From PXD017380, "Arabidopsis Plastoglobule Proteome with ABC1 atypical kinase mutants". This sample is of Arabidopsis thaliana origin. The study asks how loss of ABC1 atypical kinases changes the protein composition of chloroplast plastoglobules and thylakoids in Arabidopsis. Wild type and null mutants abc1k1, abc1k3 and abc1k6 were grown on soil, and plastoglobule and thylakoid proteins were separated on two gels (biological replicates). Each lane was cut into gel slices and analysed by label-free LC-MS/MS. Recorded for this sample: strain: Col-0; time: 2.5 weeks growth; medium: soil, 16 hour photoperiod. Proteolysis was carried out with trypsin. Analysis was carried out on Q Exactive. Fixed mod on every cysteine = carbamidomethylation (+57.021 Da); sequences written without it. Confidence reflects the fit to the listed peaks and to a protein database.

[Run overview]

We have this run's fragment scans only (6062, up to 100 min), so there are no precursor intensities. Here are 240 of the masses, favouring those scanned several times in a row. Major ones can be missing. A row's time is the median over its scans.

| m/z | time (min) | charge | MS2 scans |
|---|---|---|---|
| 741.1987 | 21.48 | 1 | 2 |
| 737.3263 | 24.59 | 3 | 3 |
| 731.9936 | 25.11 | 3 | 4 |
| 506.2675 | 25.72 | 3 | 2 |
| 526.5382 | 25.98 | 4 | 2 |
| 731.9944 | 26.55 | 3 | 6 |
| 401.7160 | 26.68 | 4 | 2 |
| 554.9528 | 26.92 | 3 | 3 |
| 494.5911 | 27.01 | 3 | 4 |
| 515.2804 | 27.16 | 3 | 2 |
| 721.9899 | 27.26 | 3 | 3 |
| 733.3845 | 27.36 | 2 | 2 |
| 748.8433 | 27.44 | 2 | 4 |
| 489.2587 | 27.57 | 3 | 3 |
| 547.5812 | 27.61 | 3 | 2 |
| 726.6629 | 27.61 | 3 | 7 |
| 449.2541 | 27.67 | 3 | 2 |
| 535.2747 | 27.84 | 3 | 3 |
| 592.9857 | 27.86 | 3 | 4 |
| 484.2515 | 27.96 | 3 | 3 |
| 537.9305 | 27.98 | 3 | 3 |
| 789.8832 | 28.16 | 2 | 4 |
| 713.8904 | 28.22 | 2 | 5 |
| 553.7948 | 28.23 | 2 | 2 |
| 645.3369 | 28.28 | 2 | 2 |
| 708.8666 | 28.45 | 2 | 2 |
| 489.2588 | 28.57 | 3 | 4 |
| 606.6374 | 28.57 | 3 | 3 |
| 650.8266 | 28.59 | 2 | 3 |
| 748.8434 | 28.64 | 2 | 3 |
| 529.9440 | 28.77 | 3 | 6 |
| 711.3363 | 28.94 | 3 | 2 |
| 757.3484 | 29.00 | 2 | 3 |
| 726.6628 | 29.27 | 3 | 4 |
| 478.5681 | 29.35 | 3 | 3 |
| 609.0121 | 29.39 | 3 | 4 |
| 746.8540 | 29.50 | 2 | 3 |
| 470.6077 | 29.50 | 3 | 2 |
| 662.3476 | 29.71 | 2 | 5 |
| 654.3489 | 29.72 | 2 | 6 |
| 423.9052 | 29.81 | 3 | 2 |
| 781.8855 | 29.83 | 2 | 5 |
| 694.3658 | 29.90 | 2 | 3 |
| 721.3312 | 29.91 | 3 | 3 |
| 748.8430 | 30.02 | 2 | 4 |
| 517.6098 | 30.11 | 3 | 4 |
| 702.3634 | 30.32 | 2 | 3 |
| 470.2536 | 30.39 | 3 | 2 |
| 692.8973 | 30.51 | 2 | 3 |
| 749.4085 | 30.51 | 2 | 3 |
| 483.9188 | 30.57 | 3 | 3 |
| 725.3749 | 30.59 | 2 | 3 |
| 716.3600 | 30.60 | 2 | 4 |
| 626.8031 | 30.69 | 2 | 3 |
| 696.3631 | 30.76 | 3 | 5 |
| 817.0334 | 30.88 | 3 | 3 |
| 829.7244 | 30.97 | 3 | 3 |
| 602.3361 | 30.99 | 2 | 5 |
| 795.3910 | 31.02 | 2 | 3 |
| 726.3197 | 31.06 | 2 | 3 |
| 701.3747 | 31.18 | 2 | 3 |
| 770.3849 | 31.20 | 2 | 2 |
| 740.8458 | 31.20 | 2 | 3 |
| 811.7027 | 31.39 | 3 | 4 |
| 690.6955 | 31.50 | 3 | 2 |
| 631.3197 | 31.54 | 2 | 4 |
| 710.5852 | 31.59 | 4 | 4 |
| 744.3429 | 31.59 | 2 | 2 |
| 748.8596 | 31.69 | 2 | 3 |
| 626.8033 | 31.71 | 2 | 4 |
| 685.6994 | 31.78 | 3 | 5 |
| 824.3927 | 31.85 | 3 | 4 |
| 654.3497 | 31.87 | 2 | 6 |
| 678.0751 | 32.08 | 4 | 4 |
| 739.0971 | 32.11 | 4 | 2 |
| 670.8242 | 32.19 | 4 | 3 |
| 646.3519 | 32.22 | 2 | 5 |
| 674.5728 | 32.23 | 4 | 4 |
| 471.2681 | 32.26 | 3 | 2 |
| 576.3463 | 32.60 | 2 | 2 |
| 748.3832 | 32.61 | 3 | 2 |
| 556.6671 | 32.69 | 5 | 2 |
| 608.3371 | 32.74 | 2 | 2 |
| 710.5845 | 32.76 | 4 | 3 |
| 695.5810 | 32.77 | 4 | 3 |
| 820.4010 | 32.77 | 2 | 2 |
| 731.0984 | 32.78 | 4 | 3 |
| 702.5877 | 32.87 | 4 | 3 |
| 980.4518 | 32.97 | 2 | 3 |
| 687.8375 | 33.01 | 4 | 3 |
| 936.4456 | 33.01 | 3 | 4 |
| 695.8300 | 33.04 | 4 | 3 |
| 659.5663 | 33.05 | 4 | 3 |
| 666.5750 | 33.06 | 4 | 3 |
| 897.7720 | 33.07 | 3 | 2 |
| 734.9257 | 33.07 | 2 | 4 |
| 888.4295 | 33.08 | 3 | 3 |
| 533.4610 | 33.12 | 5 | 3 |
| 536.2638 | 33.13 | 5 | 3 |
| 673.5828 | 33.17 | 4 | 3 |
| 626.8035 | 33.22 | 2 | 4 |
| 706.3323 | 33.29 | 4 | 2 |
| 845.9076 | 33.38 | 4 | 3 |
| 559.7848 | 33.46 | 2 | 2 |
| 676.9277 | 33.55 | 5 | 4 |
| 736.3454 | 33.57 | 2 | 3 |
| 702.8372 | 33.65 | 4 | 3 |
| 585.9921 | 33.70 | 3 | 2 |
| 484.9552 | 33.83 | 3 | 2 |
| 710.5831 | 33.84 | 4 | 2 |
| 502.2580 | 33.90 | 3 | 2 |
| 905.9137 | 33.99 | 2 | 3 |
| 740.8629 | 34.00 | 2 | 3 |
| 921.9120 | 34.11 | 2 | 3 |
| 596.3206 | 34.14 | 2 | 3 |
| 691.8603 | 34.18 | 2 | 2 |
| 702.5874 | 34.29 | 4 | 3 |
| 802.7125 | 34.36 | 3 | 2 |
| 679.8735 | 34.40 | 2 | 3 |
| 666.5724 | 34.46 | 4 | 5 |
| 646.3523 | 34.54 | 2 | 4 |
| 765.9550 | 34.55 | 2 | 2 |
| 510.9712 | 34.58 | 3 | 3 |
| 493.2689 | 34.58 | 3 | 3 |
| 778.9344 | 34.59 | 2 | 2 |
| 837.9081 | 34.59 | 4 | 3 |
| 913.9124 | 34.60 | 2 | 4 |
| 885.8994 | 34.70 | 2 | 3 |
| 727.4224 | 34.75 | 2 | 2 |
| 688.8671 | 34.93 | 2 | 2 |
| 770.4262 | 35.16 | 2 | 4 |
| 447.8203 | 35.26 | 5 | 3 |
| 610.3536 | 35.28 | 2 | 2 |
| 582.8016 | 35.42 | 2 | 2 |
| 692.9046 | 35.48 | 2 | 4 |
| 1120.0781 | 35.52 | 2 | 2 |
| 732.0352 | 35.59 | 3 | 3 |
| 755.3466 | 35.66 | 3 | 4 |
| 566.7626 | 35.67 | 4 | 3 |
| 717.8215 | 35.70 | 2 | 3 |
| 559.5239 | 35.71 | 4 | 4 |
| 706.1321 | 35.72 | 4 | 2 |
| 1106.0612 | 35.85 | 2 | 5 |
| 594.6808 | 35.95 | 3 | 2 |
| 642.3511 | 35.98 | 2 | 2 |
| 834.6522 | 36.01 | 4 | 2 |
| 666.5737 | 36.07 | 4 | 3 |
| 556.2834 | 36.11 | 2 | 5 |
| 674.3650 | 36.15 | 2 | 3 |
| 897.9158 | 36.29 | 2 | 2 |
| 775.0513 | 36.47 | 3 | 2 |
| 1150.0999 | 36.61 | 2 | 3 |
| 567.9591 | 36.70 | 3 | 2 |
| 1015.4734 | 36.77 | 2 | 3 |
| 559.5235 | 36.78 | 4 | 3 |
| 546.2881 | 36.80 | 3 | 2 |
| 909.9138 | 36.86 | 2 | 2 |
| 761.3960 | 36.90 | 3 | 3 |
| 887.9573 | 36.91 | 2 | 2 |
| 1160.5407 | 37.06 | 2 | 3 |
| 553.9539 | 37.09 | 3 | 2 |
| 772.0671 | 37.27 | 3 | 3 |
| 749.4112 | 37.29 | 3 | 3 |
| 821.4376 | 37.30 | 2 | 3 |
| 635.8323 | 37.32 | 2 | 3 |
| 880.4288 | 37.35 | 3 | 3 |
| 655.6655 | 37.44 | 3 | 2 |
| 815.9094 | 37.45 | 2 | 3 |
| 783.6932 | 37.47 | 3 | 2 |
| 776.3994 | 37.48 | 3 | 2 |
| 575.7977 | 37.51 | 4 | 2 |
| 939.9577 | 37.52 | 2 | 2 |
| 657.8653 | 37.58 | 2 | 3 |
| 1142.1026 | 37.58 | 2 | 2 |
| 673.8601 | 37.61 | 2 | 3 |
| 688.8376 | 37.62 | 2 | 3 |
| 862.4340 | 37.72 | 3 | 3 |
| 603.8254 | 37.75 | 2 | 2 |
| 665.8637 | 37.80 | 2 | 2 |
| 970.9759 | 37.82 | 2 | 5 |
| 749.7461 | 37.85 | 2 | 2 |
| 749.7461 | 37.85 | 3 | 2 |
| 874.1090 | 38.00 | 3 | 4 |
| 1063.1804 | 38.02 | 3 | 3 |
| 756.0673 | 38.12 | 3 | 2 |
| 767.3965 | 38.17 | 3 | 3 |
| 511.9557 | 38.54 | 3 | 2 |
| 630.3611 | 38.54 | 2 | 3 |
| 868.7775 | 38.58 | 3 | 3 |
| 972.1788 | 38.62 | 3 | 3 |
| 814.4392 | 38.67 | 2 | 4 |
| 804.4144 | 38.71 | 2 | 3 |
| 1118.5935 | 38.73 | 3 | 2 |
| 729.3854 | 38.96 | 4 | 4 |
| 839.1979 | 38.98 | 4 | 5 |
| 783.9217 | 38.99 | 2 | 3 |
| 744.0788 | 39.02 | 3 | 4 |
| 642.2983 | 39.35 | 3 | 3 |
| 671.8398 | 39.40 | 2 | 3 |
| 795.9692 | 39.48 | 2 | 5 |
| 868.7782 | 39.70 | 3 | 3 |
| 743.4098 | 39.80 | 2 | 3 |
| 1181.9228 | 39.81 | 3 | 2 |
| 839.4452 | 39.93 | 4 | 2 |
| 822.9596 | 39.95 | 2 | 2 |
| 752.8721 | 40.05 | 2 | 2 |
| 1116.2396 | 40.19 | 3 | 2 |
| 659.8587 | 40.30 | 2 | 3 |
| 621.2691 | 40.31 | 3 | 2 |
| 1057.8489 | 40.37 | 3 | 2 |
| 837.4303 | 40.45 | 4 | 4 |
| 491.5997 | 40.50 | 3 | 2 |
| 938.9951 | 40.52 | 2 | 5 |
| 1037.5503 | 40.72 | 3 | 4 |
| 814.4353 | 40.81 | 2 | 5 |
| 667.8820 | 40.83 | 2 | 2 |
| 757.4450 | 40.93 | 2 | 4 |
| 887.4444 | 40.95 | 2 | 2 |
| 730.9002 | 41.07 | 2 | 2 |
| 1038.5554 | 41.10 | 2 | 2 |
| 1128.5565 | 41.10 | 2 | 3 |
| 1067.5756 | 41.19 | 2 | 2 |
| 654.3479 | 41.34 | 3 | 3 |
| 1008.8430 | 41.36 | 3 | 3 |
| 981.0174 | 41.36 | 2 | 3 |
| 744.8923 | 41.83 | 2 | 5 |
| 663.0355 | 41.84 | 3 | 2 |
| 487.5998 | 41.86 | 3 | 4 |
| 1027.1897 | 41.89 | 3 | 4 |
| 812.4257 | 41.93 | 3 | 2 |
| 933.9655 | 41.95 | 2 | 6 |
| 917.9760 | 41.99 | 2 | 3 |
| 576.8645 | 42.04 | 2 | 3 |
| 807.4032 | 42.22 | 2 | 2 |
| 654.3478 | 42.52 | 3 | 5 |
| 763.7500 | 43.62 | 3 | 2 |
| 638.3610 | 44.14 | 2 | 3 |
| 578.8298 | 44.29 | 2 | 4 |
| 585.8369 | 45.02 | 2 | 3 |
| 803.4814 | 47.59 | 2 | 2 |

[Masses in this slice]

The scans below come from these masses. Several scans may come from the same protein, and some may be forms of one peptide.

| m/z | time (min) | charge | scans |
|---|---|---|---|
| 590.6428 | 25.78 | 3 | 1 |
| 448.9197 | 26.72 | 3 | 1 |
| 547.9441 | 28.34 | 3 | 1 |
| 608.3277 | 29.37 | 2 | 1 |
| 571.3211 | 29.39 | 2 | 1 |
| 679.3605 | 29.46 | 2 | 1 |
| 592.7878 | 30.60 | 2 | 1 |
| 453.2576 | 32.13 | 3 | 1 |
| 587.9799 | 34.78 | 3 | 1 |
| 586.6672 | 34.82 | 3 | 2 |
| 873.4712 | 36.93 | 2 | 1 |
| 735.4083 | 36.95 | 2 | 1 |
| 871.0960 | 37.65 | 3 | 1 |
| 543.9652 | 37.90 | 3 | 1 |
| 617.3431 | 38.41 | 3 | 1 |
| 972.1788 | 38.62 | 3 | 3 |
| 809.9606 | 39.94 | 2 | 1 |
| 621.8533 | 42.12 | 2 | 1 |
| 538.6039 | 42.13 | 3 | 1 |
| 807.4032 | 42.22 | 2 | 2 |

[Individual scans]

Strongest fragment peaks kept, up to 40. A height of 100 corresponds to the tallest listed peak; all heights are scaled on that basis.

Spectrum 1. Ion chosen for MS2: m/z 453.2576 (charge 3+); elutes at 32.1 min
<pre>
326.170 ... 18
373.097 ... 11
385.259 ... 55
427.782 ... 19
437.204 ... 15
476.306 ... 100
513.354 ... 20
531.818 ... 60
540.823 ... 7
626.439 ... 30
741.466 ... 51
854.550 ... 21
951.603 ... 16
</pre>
Likeliest peptide: NYEPLDLKPLR
Match confidence: 99%
Protein: Homoserine kinase (HSK, Q8L7R2)
What each peak is: 385.259 [y3 +PLR], 513.354 [y4 +K], 626.439 [y5 +L], 741.466 [y6 +D], 854.550 [y7 +L], 427.782 [y7 2+], 951.603 [y8 +P], 476.306 [y8 2+], 540.823 [y9 2+ +E], 531.818 [y9-H2O 2+], 326.170 [int. PLD]

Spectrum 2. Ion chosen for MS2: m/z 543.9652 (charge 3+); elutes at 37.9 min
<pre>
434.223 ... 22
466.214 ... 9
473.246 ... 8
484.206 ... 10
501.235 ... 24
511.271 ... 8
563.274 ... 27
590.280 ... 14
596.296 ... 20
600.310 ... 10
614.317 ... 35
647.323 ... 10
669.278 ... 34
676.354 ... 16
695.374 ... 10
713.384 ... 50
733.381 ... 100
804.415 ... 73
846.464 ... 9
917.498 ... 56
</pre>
Likeliest peptide: LGSDQLVLAGLESEAK
Match confidence: 99%
Protein: Homoserine kinase (HSK, Q8L7R2)
What each peak is: 434.223 [y4], 563.274 [y5 +E], 676.354 [y6 +L], 733.381 [y7 +G], 804.415 [y8 +A], 917.498 [y9 +L], 501.235 [b5], 614.317 [b6 +L], 713.384 [b7 +V], 484.206 [b5-NH3], 596.296 [b6-H2O], 695.374 [b7-H2O]

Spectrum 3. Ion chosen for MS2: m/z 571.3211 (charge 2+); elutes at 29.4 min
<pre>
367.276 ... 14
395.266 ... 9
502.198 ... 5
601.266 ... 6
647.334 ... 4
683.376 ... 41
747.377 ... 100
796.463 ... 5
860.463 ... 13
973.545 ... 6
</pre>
Likeliest peptide: APLIPGM(ox)EAVK
Match confidence: 90%
Protein: Homoserine kinase (HSK, Q8L7R2)
What each peak is: 747.377 [y7], 860.463 [y8 +I], 973.545 [y9 +L], 395.266 [b4], 683.376 [y7-CH4SO], 502.198 [int. PGM(ox)EA], 601.266 [int. PGM(ox)EAV]

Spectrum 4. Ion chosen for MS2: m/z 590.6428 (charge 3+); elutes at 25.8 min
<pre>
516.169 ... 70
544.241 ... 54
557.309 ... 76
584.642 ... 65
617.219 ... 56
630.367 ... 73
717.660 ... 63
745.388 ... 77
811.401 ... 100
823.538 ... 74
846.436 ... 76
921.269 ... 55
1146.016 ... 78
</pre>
Likeliest peptide: KGENDLPGLTDTEKPR
Match confidence: 90%
Protein: Small ribosomal subunit protein eS6z (RPS6A, O48549)
What each peak is: 630.367 [y5], 745.388 [y6 +D], 846.436 [y7 +T], 557.309 [y10 2+ +PGL], 544.241 [b5], 811.401 [b8 +LPG], 584.642 [precursor-H2O 3+]

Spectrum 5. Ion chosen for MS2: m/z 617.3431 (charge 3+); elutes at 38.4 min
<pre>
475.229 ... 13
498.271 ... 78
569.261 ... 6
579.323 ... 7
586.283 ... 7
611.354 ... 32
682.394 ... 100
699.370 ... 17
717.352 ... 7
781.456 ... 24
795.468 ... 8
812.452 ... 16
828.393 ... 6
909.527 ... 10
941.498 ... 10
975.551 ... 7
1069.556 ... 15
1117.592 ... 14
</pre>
Likeliest peptide: LELQQSLEQVALPEPR
Match confidence: 90%
Protein: At1g63610 (F24D7.19, Q9CAC8)
What each peak is: 498.271 [y4], 611.354 [y5 +L], 682.394 [y6 +A], 781.456 [y7 +V], 909.527 [y8 +Q], 699.370 [b6], 812.452 [b7 +L], 941.498 [b8 +E], 1069.556 [b9 +Q]

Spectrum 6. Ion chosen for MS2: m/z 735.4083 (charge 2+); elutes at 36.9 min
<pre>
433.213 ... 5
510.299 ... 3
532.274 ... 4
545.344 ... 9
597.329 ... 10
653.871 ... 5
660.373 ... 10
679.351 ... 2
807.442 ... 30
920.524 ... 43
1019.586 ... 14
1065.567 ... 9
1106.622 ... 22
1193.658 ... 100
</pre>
Likeliest peptide: YLSSVLFDELRK
Match confidence: 99%
Protein: Bifunctional L-3-cyanoalanine synthase/cysteine synthase C1, mitochondrial (CYSC1, Q9S757)
What each peak is: 545.344 [y4], 660.373 [y5 +D], 807.442 [y6 +F], 920.524 [y7 +L], 1019.586 [y8 +V], 510.299 [y8 2+], 1106.622 [y9 +S], 1193.658 [y10 +S], 597.329 [y10 2+], 653.871 [y11 2+ +L], 433.213 [b4-H2O], 532.274 [b5-H2O]

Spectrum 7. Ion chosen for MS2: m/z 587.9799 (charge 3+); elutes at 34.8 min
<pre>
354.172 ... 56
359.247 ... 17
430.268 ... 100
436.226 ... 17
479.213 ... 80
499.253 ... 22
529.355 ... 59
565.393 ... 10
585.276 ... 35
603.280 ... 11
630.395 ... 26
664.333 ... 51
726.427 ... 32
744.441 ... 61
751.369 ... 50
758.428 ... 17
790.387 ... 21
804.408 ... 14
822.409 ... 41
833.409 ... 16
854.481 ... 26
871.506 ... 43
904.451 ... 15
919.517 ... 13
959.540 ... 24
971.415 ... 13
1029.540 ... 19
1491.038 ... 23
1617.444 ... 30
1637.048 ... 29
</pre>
Likeliest peptide: EGLM(ox)VGISSGANTVAAIR
Match confidence: 90%
Protein: Bifunctional L-3-cyanoalanine synthase/cysteine synthase C1, mitochondrial (CYSC1, Q9S757)
What each peak is: 359.247 [y3 +AIR], 529.355 [y5 +VA], 630.395 [y6 +T], 744.441 [y7 +N], 959.540 [y10 +SGA], 603.280 [b6], 726.427 [y7-H2O], 854.481 [y9-H2O], 1029.540 [y11-NH3], 585.276 [b6-H2O]

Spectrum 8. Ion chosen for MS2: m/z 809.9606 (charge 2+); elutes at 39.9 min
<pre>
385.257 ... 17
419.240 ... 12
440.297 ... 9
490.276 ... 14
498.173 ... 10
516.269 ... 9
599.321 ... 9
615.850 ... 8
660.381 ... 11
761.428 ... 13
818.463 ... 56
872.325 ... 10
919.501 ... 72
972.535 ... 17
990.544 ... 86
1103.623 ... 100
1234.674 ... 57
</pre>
Likeliest peptide: ATVIMLATGTGIAPFR
Match confidence: 99%
Protein: Ferredoxin--NADP reductase, leaf isozyme 2, chloroplastic (LFNR2, Q8W493)
What each peak is: 419.240 [y3 +PFR], 490.276 [y4 +A], 660.381 [y6 +GI], 761.428 [y7 +T], 818.463 [y8 +G], 919.501 [y9 +T], 990.544 [y10 +A], 1103.623 [y11 +L], 1234.674 [y12 +M], 972.535 [y10-H2O]

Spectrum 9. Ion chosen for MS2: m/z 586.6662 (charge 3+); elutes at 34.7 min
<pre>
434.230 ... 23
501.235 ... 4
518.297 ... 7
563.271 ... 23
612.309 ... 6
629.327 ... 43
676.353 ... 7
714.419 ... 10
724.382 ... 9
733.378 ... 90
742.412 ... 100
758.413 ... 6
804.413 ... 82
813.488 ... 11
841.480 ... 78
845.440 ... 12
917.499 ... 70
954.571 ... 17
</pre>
Relative to scan 2, this peptide measures about 128.10 Da heavier. The peaks in common include scan 2's y4, y5, y6, y7, y8 and y9. Moved by the same mass: that scan's b5 to 629.327 (b6 here), b6 to 742.412 (b7 here), b7 to 841.480 (b8 here).
Likeliest peptide: KLGSDQLVLAGLESEAK
Match confidence: 90%
Protein: Homoserine kinase (HSK, Q8L7R2)
What each peak is: 434.230 [y4], 563.271 [y5 +E], 676.353 [y6 +L], 733.378 [y7 +G], 804.413 [y8 +A], 917.499 [y9 +L], 629.327 [b6], 742.412 [b7 +L], 841.480 [b8 +V], 954.571 [b9 +L], 612.309 [b6-NH3], 714.419 [a7], 813.488 [a8]

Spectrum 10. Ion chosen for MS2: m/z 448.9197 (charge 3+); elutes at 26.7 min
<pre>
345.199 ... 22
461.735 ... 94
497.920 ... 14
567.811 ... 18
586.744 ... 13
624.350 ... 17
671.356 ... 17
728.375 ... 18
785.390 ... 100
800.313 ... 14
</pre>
Likeliest peptide: PILVHGGGPDINR
Match confidence: 99%
Protein: Acetylglutamate kinase, chloroplastic (NAGK, Q9SCL7)
What each peak is: 671.356 [y6], 728.375 [y7 +G], 785.390 [y8 +G], 461.735 [y9 2+ +H], 567.811 [y11 2+ +LV], 624.350 [y12 2+ +I]

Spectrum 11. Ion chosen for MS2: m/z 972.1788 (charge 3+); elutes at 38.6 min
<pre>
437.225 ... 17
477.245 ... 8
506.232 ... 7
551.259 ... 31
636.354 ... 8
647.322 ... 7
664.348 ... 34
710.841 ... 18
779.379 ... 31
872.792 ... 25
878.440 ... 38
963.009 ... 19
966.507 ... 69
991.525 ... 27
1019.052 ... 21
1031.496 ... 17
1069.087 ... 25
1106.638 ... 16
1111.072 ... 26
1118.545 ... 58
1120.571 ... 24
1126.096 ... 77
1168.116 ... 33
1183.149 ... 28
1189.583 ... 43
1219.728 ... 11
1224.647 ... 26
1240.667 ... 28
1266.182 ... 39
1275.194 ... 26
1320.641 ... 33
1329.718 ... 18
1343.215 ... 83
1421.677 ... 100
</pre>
Likeliest peptide: not identified

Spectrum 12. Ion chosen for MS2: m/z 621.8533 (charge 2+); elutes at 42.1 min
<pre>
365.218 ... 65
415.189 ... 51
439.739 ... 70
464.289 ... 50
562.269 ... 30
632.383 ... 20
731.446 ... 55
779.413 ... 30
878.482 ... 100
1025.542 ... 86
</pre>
Likeliest peptide: LPGPNQLASFAK
Match confidence: 35%
Protein: Uncharacterized protein (Q0WSM8), if the peptide is right
What each peak is: 439.739 [y8 2+], 365.218 [b4], 878.482 [b9], 1025.542 [b10 +F]

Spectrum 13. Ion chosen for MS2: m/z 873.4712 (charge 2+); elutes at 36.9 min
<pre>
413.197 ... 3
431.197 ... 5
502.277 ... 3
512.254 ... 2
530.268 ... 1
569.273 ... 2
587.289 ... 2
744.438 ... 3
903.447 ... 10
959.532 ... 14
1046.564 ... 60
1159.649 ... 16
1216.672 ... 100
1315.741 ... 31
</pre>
Relative to scan 7, the neutral mass is about 15.99 Da lighter. The peaks in common include scan 7's y7 and y10. Shifted by that mass: that scan's b6 to 587.289.
Likeliest peptide: EGLMVGISSGANTVAAIR
Match confidence: 90%
Protein: Bifunctional L-3-cyanoalanine synthase/cysteine synthase C1, mitochondrial (CYSC1, Q9S757)
What each peak is: 744.438 [y7], 959.532 [y10 +SGA], 1046.564 [y11 +S], 1159.649 [y12 +I], 1216.672 [y13 +G], 1315.741 [y14 +V], 431.197 [b4], 530.268 [b5 +V], 587.289 [b6 +G], 512.254 [b5-H2O], 569.273 [b6-H2O]

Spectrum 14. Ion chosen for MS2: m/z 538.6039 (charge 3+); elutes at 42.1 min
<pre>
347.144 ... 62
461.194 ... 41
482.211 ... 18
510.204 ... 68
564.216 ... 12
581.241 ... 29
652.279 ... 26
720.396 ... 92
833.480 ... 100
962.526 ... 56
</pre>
Likeliest peptide: M(ox)TNFASKNKAAQMR
Match confidence: 25%
Other contenders: MTNFASKNKAAQM(ox)R [15%]
Protein: Protein transport Sec1a (SEC1A, Q9C5P7), if the peptide is right
What each peak is (best match): 510.204 [b4], 581.241 [b5 +A], 564.216 [b5-NH3]

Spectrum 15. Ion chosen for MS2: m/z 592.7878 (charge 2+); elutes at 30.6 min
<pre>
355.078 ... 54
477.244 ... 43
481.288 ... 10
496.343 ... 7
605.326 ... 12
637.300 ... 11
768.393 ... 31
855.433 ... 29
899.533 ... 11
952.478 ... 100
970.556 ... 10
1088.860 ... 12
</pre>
Likeliest peptide: TMPSYTSLER
Match confidence: 90%
Protein: Bifunctional L-3-cyanoalanine synthase/cysteine synthase C1, mitochondrial (CYSC1, Q9S757)
What each peak is: 605.326 [y5], 768.393 [y6 +Y], 855.433 [y7 +S], 952.478 [y8 +P]

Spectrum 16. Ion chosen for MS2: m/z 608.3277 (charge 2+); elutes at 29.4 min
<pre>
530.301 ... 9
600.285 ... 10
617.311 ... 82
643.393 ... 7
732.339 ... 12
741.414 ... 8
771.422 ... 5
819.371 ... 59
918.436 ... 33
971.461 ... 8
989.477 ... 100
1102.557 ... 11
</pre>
Likeliest peptide: LLAVSDPNQMK
Match confidence: 99%
Protein: At1g63610 (F24D7.19, Q9CAC8)
What each peak is: 617.311 [y5], 732.339 [y6 +D], 819.371 [y7 +S], 918.436 [y8 +V], 989.477 [y9 +A], 1102.557 [y10 +L], 600.285 [y5-NH3], 971.461 [y9-H2O]

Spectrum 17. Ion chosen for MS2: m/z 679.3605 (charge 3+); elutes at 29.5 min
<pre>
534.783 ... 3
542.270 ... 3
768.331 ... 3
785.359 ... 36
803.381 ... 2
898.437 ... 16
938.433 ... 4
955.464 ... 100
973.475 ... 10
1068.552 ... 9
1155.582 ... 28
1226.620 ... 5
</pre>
Likeliest peptide: not identified

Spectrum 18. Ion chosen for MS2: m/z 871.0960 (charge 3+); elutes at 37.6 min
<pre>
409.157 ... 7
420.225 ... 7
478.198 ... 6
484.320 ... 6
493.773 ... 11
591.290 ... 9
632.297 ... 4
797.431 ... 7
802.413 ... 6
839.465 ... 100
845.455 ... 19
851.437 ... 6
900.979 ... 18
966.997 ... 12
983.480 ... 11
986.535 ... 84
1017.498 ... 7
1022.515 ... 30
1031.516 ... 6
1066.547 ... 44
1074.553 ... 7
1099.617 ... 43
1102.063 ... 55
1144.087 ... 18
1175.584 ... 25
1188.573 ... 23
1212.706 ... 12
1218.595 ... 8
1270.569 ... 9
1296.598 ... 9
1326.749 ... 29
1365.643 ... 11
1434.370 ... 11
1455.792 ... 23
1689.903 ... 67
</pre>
Likeliest peptide: no confident match

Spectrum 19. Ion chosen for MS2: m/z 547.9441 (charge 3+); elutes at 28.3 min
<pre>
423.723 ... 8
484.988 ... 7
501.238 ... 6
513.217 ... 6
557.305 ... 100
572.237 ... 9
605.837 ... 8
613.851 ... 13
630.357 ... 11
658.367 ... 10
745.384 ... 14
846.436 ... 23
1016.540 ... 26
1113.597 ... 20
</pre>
Relative to scan 4, the neutral mass is about 128.10 Da lighter. Shared peaks include that scan's y5, y6, y7 and y10 2+.
Likeliest peptide: GENDLPGLTDTEKPR
Match confidence: 90%
Protein: Small ribosomal subunit protein eS6z (RPS6A, O48549)
What each peak is: 630.357 [y5], 745.384 [y6 +D], 846.436 [y7 +T], 423.723 [y7 2+], 1016.540 [y9 +GL], 1113.597 [y10 +P], 557.305 [y10 2+], 613.851 [y11 2+ +L]

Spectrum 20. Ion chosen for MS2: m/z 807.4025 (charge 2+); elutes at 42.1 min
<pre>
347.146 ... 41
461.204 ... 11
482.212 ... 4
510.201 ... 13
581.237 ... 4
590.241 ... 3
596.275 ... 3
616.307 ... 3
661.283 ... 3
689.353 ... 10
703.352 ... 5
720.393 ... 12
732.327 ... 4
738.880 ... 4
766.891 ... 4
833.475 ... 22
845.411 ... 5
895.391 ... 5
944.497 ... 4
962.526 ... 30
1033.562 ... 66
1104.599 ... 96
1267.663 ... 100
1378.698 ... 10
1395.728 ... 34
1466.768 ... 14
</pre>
Likeliest peptide: M(ox)TNFASKNKAAQMR
Match confidence: 60%
Protein: Protein transport Sec1a (SEC1A, Q9C5P7), if the peptide is right
What each peak is: 1033.562 [y9], 1104.599 [y10 +A], 1466.768 [y13 +TNF], 510.201 [b4], 581.237 [b5 +A], 482.212 [a4]

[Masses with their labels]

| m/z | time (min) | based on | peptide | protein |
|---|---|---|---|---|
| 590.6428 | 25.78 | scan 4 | KGENDLPGLTDTEKPR | RPS6A |
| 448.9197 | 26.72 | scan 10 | PILVHGGGPDINR | NAGK |
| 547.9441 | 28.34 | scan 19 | GENDLPGLTDTEKPR | RPS6A |
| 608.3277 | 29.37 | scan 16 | LLAVSDPNQMK | F24D7.19 |
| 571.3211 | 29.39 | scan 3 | APLIPGM(ox)EAVK | HSK |
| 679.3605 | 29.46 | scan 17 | unassigned | - |
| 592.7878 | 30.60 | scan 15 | TMPSYTSLER | CYSC1 |
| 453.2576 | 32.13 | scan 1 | NYEPLDLKPLR | HSK |
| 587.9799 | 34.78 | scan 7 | EGLM(ox)VGISSGANTVAAIR | CYSC1 |
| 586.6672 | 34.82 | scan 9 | KLGSDQLVLAGLESEAK | HSK |
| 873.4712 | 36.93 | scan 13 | EGLMVGISSGANTVAAIR | CYSC1 |
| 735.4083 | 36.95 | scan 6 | YLSSVLFDELRK | CYSC1 |
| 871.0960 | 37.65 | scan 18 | unassigned | - |
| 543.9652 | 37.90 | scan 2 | LGSDQLVLAGLESEAK | HSK |
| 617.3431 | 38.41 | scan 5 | LELQQSLEQVALPEPR | F24D7.19 |
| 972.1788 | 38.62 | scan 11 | unassigned | - |
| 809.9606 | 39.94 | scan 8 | ATVIMLATGTGIAPFR | LFNR2 |
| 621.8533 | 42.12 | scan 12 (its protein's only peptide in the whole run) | LPGPNQLASFAK (only a guess) | Uncharacterized protein (Q0WSM8), if the peptide is right (rests on one peptide) |
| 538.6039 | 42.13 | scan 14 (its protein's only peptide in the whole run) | M(ox)TNFASKNKAAQMR (only a guess) | SEC1A, if the peptide is right (rests on one peptide) |
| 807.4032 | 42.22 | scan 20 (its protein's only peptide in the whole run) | M(ox)TNFASKNKAAQMR (uncertain) | SEC1A, if the peptide is right (rests on one peptide) |

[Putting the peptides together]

- Scans 1, 2, 3 and 9: 4 peptides of Homoserine kinase (HSK, Q8L7R2). These scans cover residues 170-186, 208-218 and 291-301 of its 370 residues.
- Scans 4 and 19: 2 peptides of Small ribosomal subunit protein eS6z (RPS6A, O48549). These scans cover residues 118-133 of its 250 residues.
- Scans 5 and 16: 2 peptides of At1g63610 (F24D7.19, Q9CAC8). These scans cover residues 164-179 and 277-287 of its 340 residues.
- Scans 6, 7, 13 and 15: 3 peptides of Bifunctional L-3-cyanoalanine synthase/cysteine synthase C1, mitochondrial (CYSC1, Q9S757). These scans cover residues 140-149, 306-323 and 346-357 of its 368 residues.